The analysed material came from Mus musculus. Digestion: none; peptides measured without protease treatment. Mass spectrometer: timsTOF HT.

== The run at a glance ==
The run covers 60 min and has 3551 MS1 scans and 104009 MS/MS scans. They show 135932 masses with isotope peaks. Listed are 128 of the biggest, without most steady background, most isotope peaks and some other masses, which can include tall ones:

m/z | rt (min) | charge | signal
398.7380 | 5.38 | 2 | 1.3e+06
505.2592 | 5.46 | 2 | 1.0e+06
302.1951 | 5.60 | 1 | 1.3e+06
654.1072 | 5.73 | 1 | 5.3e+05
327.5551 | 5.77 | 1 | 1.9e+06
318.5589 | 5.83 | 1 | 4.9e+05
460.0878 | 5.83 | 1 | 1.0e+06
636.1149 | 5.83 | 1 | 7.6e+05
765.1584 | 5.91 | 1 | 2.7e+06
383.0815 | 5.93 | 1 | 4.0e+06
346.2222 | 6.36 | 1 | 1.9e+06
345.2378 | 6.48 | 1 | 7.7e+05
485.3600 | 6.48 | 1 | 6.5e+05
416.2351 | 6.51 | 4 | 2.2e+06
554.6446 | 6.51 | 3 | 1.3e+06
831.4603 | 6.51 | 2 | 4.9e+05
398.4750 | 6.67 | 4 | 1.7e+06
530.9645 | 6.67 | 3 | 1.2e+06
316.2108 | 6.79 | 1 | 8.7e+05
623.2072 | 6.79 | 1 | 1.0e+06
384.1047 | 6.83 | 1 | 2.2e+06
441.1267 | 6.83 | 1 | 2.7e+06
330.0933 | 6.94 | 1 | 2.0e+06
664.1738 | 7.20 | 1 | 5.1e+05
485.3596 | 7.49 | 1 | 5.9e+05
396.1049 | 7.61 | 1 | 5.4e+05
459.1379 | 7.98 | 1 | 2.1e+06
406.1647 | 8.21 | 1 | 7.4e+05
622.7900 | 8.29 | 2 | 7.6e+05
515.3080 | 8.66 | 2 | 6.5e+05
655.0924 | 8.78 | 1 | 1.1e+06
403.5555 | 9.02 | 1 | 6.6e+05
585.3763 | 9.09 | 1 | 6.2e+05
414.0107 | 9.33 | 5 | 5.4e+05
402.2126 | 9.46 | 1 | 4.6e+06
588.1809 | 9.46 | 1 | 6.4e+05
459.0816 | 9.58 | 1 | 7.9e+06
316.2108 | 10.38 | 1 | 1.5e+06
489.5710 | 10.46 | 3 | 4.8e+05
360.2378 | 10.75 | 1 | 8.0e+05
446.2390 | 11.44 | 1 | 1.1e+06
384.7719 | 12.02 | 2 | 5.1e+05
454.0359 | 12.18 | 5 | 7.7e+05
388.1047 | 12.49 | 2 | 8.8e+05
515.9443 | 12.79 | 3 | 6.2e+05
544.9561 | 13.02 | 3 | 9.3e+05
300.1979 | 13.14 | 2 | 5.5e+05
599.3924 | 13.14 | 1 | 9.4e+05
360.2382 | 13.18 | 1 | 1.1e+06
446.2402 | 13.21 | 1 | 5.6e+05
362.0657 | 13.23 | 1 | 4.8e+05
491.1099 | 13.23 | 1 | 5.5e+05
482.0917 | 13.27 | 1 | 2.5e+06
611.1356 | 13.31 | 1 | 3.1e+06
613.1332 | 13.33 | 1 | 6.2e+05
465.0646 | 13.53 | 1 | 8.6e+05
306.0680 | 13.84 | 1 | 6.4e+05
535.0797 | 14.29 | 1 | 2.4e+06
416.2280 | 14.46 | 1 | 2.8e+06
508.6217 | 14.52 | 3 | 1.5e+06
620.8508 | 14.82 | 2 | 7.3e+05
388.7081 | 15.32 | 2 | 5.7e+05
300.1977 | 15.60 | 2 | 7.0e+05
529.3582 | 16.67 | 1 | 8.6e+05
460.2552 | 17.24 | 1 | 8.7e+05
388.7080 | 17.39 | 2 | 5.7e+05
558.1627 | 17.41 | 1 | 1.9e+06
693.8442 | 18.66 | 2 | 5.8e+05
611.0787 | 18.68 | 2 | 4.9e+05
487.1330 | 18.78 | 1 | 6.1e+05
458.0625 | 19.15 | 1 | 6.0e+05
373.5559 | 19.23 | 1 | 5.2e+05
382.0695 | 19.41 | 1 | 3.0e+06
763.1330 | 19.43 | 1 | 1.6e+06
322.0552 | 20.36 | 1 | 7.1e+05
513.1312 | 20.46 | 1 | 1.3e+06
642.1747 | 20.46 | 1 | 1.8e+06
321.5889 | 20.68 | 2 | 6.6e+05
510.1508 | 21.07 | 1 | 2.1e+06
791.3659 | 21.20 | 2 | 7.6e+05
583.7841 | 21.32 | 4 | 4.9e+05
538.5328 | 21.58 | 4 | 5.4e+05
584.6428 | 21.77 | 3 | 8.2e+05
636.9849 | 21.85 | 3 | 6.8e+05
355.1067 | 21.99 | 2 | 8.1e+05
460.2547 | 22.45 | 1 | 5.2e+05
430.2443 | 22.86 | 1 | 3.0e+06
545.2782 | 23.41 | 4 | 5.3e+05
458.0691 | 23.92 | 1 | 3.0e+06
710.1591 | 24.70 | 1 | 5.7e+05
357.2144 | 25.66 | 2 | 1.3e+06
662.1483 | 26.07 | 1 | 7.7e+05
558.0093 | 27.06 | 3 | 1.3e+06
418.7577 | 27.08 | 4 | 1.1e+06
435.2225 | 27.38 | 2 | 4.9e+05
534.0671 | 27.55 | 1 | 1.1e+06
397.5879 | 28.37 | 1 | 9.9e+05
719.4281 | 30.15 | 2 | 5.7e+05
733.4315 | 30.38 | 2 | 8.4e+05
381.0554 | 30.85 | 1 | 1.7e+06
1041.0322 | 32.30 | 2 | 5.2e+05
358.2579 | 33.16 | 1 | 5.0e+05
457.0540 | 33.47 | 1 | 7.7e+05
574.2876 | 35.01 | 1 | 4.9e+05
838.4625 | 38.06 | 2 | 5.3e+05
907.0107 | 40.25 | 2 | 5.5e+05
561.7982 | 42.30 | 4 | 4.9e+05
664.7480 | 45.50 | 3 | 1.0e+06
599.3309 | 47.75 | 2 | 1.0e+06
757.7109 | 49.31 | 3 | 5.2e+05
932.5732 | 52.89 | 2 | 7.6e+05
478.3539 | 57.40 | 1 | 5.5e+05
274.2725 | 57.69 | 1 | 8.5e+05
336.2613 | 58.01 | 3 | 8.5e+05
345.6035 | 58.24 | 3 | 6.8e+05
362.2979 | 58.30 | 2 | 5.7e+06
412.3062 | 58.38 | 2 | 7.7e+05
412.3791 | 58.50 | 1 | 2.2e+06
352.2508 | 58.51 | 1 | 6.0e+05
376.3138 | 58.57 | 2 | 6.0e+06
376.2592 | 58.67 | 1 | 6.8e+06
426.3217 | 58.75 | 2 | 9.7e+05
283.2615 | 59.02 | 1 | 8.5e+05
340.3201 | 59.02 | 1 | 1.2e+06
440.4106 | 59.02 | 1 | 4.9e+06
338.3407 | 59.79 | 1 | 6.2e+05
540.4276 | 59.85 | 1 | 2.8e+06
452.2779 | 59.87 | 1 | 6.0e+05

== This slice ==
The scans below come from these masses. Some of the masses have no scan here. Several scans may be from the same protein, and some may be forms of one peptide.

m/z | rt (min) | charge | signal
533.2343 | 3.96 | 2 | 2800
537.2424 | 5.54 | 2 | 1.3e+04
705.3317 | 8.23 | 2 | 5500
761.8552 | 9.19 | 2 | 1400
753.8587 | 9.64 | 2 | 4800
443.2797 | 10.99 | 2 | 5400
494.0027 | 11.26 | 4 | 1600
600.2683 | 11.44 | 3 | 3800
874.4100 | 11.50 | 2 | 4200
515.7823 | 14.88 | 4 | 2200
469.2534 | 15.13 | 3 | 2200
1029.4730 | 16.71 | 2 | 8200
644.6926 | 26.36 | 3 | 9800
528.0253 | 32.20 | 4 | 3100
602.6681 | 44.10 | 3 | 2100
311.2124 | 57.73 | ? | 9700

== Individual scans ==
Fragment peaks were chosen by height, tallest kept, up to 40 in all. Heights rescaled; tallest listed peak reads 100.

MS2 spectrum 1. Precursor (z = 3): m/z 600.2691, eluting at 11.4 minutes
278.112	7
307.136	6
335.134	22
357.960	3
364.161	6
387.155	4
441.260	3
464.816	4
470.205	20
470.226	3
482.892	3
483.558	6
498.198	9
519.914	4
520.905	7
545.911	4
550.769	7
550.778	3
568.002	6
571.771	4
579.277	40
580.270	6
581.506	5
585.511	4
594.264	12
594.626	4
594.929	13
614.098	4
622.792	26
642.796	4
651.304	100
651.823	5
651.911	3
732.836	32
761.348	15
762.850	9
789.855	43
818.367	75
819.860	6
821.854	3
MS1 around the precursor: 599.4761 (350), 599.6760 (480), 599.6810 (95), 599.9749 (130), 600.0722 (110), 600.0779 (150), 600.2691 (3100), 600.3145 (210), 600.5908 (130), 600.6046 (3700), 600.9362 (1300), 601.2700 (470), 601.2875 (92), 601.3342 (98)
Proposed sequence: YGGGYGSGGGSGGYGSRRF
Match confidence: fairly high
Source protein: Heterogeneous nuclear ribonucleoprotein A3 (Gm6793, B2RXM2)
Fragment annotation:
- 278.112: b3
- 335.134: b4
- 470.205: a5
- 498.198: b5
- 545.911: y18 3+
- 550.769: y11 2+
- 579.277: y12 2+
- 594.264: precursor-H2O 3+
- 622.792: y13 2+
- 642.796: y14-NH3 2+
- 651.304: y14 2+
- 732.836: y15 2+
- 761.348: y16 2+
- 789.855: y17 2+
- 818.367: y18 2+

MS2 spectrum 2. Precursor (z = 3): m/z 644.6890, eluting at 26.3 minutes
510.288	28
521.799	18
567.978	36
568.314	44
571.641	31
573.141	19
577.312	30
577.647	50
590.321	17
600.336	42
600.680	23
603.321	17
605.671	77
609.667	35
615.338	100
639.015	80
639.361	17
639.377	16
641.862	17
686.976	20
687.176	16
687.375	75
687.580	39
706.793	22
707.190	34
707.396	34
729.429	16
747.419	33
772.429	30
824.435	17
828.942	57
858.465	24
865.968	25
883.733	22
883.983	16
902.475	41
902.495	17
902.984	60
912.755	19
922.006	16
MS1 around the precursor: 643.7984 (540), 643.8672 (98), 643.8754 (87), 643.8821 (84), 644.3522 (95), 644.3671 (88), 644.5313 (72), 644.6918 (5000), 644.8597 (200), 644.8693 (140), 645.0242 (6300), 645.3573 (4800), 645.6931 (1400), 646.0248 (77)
Proposed sequence: KFYVREPVNAKPNWLA
Match confidence: fairly high
Source protein: NADH dehydrogenase [ubiquinone] 1 subunit C1, mitochondrial (Ndufc1, Q9CQY9)
Fragment annotation:
- 510.288: b8 2+
- 639.015: precursor-NH3 3+
- 747.419: y13 2+
- 772.429: b13 2+
- 828.942: y14 2+
- 902.475: y15 2+
- 902.495: b7-H2O
- 902.984: y15 2+ M+1
- 922.006: b15 2+

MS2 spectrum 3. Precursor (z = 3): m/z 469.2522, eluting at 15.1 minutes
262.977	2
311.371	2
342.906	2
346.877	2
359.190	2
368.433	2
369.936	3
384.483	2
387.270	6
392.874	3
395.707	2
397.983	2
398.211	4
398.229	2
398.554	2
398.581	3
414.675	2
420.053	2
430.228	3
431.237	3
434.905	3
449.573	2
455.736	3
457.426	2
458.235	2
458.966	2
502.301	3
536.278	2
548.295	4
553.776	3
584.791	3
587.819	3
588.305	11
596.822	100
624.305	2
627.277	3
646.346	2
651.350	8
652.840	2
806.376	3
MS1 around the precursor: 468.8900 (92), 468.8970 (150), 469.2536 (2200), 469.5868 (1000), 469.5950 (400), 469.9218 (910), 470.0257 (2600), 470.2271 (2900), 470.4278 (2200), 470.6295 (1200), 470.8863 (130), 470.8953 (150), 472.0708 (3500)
Proposed sequence: NVPNWHRDLVR
Match confidence: high
Source protein: GTP-binding nuclear protein Ran (Ran, P62827)
Fragment annotation:
- 387.270: y3
- 398.229: y6 2+
- 431.237: y10 3+
- 502.301: y4
- 548.295: y8 2+
- 587.819: y9-H2O 2+
- 588.305: y9-NH3 2+
- 596.822: y9 2+
- 646.346: y10 2+

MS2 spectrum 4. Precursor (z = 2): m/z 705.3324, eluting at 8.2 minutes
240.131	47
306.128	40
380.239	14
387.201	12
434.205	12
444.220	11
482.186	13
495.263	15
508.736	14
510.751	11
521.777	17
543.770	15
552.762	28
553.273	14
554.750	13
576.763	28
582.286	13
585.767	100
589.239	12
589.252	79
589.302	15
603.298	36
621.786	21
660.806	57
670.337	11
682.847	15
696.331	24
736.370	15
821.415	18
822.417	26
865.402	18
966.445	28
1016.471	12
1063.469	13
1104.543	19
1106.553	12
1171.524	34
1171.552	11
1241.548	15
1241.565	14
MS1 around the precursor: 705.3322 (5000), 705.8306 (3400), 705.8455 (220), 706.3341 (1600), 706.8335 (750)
Proposed sequence: PAAPGPKDSPGETDA
Match confidence: high
Source protein: Glutaminase kidney isoform, mitochondrial (Gls, D3Z7P3)
Fragment annotation:
- 240.131: b3
- 306.128: y3
- 508.736: y10 2+
- 543.770: b12-H2O 2+
- 552.762: b12 2+
- 576.763: y12-H2O 2+
- 582.286: int(PGPKDS)
- 585.767: y12 2+
- 589.252: y6
- 603.298: b13 2+
- 660.806: b14 2+
- 696.331: precursor-H2O 2+
- 821.415: b9
- 1016.471: y10
- 1104.543: b12
- 1241.565: y13

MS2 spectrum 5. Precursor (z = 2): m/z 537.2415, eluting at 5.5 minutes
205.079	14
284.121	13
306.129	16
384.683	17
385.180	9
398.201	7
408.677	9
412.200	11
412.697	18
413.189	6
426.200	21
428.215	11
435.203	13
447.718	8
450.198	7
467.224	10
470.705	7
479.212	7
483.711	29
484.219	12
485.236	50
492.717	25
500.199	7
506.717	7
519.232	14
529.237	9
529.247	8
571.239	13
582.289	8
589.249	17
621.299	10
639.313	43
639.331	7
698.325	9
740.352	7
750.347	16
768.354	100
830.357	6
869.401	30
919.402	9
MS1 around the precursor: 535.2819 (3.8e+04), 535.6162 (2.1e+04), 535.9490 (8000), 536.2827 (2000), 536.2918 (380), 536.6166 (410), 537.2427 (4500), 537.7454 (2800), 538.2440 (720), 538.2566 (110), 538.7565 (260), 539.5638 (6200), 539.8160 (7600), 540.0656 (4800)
Against scan 4, this peptide measures about 336.18 Da lighter. Shared peaks include that scan's y3 and y6. Moved by the same mass, divided by the ion's charge: scan 4's b9 to 485.236 (b5 here), b12 to 768.354 (b8 here), b13 2+ to 435.203 (b9 2+ here), b14 2+ to 492.717 (b10 2+ here).
Proposed sequence: GPKDSPGETDA
Match confidence: high
Source protein: Glutaminase kidney isoform, mitochondrial (Gls, D3Z7P3)
Fragment annotation:
- 205.079: y2
- 306.129: y3
- 384.683: b8 2+
- 398.201: b4
- 426.200: b9-H2O 2+
- 428.215: int(PKDS)
- 435.203: b9 2+
- 467.224: b5-H2O
- 483.711: b10-H2O 2+
- 485.236: b5
- 492.717: b10 2+
- 500.199: int(PGETD)
- 571.239: y6-H2O
- 582.289: b6
- 589.249: y6
- 621.299: b7-H2O
- 639.313: b7
- 750.347: b8-H2O
- 768.354: b8
- 869.401: b9
- 919.402: y9

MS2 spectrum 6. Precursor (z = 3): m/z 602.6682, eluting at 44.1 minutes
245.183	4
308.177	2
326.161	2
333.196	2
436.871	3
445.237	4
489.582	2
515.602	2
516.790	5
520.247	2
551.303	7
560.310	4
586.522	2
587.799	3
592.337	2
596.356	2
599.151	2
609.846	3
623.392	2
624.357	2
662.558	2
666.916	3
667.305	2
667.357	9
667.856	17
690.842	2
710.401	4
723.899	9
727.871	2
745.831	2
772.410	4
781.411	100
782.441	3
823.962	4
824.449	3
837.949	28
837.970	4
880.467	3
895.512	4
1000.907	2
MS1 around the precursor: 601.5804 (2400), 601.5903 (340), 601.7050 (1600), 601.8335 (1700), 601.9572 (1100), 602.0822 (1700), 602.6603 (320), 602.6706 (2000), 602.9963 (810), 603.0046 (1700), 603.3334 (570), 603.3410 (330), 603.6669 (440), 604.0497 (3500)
Proposed sequence: WRAPIASIHSVDLDLL
Match confidence: high
Source protein: Protein AF1q (Mllt11, P97783)
Fragment annotation:
- 245.183: y2
- 326.161: b2-NH3
- 516.790: b9 2+
- 551.303: b10-H2O 2+
- 560.310: b10 2+
- 609.846: b11 2+
- 624.357: b5
- 667.357: b12 2+
- 723.899: b13 2+
- 772.410: b14-H2O 2+
- 781.411: b14 2+
- 782.441: b7
- 837.949: b15 2+
- 895.512: b8

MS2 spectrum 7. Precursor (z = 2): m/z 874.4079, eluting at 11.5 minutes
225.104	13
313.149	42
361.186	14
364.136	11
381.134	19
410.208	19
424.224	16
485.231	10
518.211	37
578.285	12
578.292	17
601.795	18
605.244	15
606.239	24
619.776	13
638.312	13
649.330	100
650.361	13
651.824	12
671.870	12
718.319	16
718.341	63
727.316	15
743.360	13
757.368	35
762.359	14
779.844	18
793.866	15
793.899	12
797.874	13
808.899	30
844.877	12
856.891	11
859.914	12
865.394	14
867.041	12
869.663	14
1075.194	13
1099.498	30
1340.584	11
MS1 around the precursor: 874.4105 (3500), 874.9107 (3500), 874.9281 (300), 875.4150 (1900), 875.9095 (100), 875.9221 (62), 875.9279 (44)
Proposed sequence: PGASPPAAPGPKDSPGETD
Match confidence: fairly high
Source protein: Glutaminase kidney isoform, mitochondrial (Gls, D3Z7P3)
Fragment annotation:
- 313.149: b4
- 364.136: y3
- 410.208: b5
- 518.211: y5
- 578.292: b7
- 605.244: y6
- 649.330: b8
- 718.341: y15 2+
- 757.368: b17 2+
- 865.394: precursor-H2O 2+
- 1099.498: y11

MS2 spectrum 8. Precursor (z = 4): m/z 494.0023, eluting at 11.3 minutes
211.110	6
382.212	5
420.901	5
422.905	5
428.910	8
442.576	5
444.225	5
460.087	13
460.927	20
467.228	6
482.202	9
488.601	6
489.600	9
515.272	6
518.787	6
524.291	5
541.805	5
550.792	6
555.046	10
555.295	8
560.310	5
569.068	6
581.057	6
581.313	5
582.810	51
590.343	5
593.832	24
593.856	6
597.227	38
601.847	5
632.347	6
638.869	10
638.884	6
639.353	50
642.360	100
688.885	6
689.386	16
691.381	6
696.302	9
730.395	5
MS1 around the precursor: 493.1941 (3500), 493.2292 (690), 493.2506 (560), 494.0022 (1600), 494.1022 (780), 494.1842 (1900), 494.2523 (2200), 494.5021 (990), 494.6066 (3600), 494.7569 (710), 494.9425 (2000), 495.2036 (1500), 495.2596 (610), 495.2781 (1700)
Proposed sequence: THNEDVLEYKRRNGLE
Match confidence: fairly high
Source protein: NADH dehydrogenase [ubiquinone] 1 subunit C1, mitochondrial (Ndufc1, Q9CQY9)
Fragment annotation:
- 482.202: b4
- 582.810: y9 2+
- 597.227: b5
- 639.353: y10 2+
- 688.885: y11 2+
- 696.302: b6

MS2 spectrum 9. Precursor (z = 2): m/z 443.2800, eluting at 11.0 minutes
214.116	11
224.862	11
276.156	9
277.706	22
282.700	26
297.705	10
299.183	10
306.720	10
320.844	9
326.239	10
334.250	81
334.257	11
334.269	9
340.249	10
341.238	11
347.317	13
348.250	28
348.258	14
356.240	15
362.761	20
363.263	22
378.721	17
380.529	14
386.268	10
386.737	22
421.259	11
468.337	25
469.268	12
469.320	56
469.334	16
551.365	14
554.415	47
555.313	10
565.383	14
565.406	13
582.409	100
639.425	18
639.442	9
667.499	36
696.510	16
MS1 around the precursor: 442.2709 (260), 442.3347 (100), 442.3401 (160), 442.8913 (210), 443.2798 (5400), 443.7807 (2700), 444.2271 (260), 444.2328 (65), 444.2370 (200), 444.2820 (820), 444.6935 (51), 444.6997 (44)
Proposed sequence: LARKLIGD
Match confidence: fairly high
Not ruled out: ARKILIGD [very low]
Source protein: GTP-binding nuclear protein Ran (Ran, P62827) (or a close relative)
Fragment annotation under the best match:
- 282.700: b5-H2O 2+
- 348.250: b6 2+
- 356.240: int(ARK)
- 386.737: y7 2+
- 469.320: b4
- 554.415: a5
- 565.383: b5-NH3
- 582.409: b5

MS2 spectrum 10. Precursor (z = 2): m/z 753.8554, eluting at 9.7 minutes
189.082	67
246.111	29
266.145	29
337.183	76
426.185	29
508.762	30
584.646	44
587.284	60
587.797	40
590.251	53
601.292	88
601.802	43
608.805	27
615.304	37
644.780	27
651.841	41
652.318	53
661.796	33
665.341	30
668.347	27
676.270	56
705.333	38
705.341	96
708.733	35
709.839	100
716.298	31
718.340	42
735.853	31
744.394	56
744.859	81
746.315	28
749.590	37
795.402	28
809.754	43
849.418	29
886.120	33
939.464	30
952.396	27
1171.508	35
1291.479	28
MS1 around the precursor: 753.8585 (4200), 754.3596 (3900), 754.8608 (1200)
Proposed sequence: PPAAPGPKDSPGETDA
Match confidence: fairly high
Source protein: Glutaminase kidney isoform, mitochondrial (Gls, D3Z7P3)
Fragment annotation:
- 266.145: b3
- 337.183: b4
- 601.292: b13 2+
- 676.270: y7
- 705.333: y15 2+
- 744.859: precursor-H2O 2+

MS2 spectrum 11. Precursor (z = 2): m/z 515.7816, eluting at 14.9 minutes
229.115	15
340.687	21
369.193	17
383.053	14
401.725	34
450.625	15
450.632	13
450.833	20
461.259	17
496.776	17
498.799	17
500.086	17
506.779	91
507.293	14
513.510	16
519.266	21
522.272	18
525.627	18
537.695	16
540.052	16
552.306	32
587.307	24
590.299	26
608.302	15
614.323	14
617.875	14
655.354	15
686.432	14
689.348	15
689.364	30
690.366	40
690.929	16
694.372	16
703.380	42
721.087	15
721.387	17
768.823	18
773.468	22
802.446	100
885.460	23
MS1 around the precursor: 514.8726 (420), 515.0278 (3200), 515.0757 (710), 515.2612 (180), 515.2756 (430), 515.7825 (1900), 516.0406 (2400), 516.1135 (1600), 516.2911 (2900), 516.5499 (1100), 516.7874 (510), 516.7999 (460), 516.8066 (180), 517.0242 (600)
Proposed sequence: EVLHELYK
Match confidence: fairly high
Source protein: V-type proton ATPase subunit C 1 (Atp6v1c1, Q9Z1G3)
Fragment annotation:
- 229.115: b2
- 401.725: y6 2+
- 506.779: precursor-H2O 2+
- 552.306: y4
- 590.299: b5-H2O
- 608.302: b5
- 689.364: y5
- 703.380: b6-H2O
- 721.387: b6
- 802.446: y6

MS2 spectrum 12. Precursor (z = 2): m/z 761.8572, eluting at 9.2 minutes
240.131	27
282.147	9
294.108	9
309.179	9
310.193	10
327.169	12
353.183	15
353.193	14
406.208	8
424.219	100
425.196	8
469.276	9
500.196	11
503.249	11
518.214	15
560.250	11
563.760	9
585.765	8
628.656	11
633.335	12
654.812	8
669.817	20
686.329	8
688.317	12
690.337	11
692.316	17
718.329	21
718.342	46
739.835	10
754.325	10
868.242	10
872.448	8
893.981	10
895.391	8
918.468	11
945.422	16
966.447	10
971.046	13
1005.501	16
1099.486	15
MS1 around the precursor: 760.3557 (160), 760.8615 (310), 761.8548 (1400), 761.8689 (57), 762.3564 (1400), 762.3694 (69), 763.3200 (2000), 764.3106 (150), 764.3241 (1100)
Against scan 7, this peptide measures about 225.10 Da lighter. Recurring here: that scan's y5, y11 and y15 2+. Moved by the same mass: that scan's b7 to 353.183 (b4 here), b8 to 424.219 (b5 here).
Proposed sequence: SPPAAPGPKDSPGETD
Match confidence: high
Source protein: Glutaminase kidney isoform, mitochondrial (Gls, D3Z7P3)
Fragment annotation:
- 282.147: b3
- 353.183: b4
- 406.208: b5-H2O
- 424.219: b5
- 500.196: y5-H2O
- 503.249: b11 2+
- 518.214: y5
- 585.765: y12 2+
- 669.817: y14 2+
- 686.329: b15-H2O 2+
- 718.342: y15 2+
- 918.468: b10
- 945.422: y9
- 1005.501: b11
- 1099.486: y11

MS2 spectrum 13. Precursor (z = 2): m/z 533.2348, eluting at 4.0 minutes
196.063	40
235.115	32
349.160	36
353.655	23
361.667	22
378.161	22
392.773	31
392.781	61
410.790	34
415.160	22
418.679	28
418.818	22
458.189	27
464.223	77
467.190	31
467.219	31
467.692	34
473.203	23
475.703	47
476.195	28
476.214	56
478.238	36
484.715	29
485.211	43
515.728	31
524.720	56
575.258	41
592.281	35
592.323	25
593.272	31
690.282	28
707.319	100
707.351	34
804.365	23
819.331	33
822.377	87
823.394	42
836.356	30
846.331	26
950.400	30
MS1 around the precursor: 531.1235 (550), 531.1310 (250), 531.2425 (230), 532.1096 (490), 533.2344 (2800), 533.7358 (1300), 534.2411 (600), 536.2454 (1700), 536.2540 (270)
Proposed sequence: NEDDKPHNP
Match confidence: high
Source protein: Glutaminase kidney isoform, mitochondrial (Gls, D3Z7P3)
Fragment annotation:
- 418.679: b7 2+
- 464.223: y4
- 467.190: b8-NH3 2+
- 467.692: b8-NH3 2+ M+1
- 475.703: b8 2+
- 476.214: y8 2+
- 524.720: precursor-NH3 2+
- 592.323: y5
- 707.351: y6
- 804.365: y7-H2O
- 819.331: b7-NH3
- 822.377: y7
- 836.356: b7
- 950.400: b8

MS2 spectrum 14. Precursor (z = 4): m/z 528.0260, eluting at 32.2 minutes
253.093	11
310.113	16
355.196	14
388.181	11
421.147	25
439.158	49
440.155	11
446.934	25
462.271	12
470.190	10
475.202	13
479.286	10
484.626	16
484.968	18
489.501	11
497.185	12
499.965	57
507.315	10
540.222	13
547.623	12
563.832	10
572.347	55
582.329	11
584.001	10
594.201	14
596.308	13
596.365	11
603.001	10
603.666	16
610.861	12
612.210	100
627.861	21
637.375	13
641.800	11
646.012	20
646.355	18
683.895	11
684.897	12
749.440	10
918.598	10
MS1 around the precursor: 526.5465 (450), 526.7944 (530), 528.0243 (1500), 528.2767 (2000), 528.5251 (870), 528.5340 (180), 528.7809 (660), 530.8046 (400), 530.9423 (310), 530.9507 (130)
Proposed sequence: (+42.01)-MEGHDPKEPEQLRKLFI
Match confidence: fairly high
Source protein: Heterogeneous nuclear ribonucleoprotein A3 (Gm6793, B2RXM2)
Fragment annotation:
- 253.093: int(HD)
- 310.113: int(GHD)
- 355.196: int(PKE)
- 439.158: int(EGHD)
- 497.185: b4
- 499.965: y12 3+
- 563.832: y9-NH3 2+
- 572.347: y9 2+
- 584.001: y14 3+
- 594.201: b5-H2O
- 603.001: y15 3+
- 612.210: b5
- 627.861: y10-H2O 2+
- 646.012: y16 3+
- 749.440: y12 2+

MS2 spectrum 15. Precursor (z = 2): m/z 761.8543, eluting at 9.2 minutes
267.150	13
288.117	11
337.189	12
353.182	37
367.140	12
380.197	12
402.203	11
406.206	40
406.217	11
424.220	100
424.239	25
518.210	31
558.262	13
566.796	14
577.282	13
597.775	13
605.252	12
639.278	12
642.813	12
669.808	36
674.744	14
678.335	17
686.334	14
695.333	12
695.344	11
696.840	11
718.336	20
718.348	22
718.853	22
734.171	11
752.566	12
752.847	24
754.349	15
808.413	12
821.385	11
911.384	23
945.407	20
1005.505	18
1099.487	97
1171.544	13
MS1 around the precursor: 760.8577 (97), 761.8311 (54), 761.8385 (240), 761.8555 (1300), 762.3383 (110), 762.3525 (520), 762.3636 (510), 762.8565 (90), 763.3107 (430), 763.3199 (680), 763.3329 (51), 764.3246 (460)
The same precursor as scan 12 and at about the same time. Shared peaks include that scan's b4, b5, b11, y5, y9, y11, y14 2+ and y15 2+.
Proposed sequence: SPPAAPGPKDSPGETD
Match confidence: high
Source protein: Glutaminase kidney isoform, mitochondrial (Gls, D3Z7P3)
Fragment annotation:
- 288.117: int(GET)
- 337.189: int(PPAA)
- 353.182: b4
- 406.206: b5-H2O
- 424.220: b5
- 518.210: y5
- 605.252: y6
- 669.808: y14 2+
- 686.334: b15-H2O 2+
- 695.333: b15 2+
- 718.336: y15 2+
- 752.847: precursor-H2O 2+
- 945.407: y9
- 1005.505: b11
- 1099.487: y11

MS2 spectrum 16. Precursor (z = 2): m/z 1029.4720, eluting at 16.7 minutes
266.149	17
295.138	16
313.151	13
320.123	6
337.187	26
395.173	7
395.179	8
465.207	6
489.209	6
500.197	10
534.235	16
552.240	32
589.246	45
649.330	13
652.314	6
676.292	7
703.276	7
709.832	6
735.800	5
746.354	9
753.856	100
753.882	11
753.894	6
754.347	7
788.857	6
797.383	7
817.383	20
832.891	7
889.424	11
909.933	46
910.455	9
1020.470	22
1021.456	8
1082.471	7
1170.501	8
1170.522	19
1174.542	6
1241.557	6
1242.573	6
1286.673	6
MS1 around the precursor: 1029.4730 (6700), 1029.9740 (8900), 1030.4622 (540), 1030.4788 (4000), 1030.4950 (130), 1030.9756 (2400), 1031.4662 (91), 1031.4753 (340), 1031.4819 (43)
Compared with scan 4, the neutral mass is about 648.28 Da heavier. The peaks in common include that scan's y6 and y13. Shifted by that mass, divided by the ion's charge: that scan's y10 2+ to 832.891 (y18 2+ here).
Proposed sequence: (-17.03)-QQPGASPPAAPGPKDSPGETDA
Match confidence: fairly high
Source protein: Glutaminase kidney isoform, mitochondrial (Gls, D3Z7P3)
Fragment annotation:
- 266.149: int(PPA)
- 313.151: int(PGAS)
- 320.123: b3-NH3
- 337.187: int(PPAA)
- 465.207: b5
- 500.197: int(PGETD)
- 534.235: b6-H2O
- 552.240: b6
- 589.246: y6
- 746.354: b8
- 753.856: y16 2+
- 788.857: y17-NH3 2+
- 797.383: y17 2+
- 817.383: b9
- 832.891: y18 2+
- 909.933: y20 2+
- 1020.470: precursor-H2O 2+
- 1170.522: y12
- 1241.557: y13

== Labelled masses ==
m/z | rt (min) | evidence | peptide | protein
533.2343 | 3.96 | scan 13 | NEDDKPHNP | Gls
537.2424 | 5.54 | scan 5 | GPKDSPGETDA | Gls
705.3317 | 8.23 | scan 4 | PAAPGPKDSPGETDA | Gls
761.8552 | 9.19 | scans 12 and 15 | SPPAAPGPKDSPGETD | Gls
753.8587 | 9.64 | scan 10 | PPAAPGPKDSPGETDA | Gls
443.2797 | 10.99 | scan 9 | LARKLIGD | Ran (or a close relative)
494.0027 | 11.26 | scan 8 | THNEDVLEYKRRNGLE | Ndufc1
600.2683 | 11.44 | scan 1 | YGGGYGSGGGSGGYGSRRF | Heterogeneous nuclear ribonucleoprotein A3 (B2RXM2)
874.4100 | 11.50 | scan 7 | PGASPPAAPGPKDSPGETD | Gls
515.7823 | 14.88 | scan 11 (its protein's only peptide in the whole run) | EVLHELYK | Atp6v1c1 (rests on one peptide)
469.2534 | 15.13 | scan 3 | NVPNWHRDLVR | Ran
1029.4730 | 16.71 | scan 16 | (-17.03)-QQPGASPPAAPGPKDSPGETDA | Gls
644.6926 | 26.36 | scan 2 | KFYVREPVNAKPNWLA | Ndufc1
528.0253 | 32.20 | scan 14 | (+42.01)-MEGHDPKEPEQLRKLFI | Heterogeneous nuclear ribonucleoprotein A3 (B2RXM2)
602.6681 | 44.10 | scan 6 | WRAPIASIHSVDLDLL | Mllt11
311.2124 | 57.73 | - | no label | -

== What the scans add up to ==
- Scans 1 and 14: 2 peptides of Heterogeneous nuclear ribonucleoprotein A3 (Gm6793, B2RXM2). These scans cover residues 1-17 and 333-351 of its 351 residues.
- Scans 2 and 8: 2 peptides of NADH dehydrogenase [ubiquinone] 1 subunit C1, mitochondrial (Ndufc1, Q9CQY9). These scans cover residues 28-43 and 61-76 of its 76 residues.
- Scans 3 and 9: 2 peptides of GTP-binding nuclear protein Ran (Ran, P62827). These scans cover residues 100-110 and 164-171 of its 216 residues. 1 of the peptides could also come from a close relative.
- Scans 4, 5, 7, 10, 12, 13, 15 and 16: 7 peptides of Glutaminase kidney isoform, mitochondrial (Gls, D3Z7P3). These scans cover residues 98-119 and 329-337 of its 674 residues.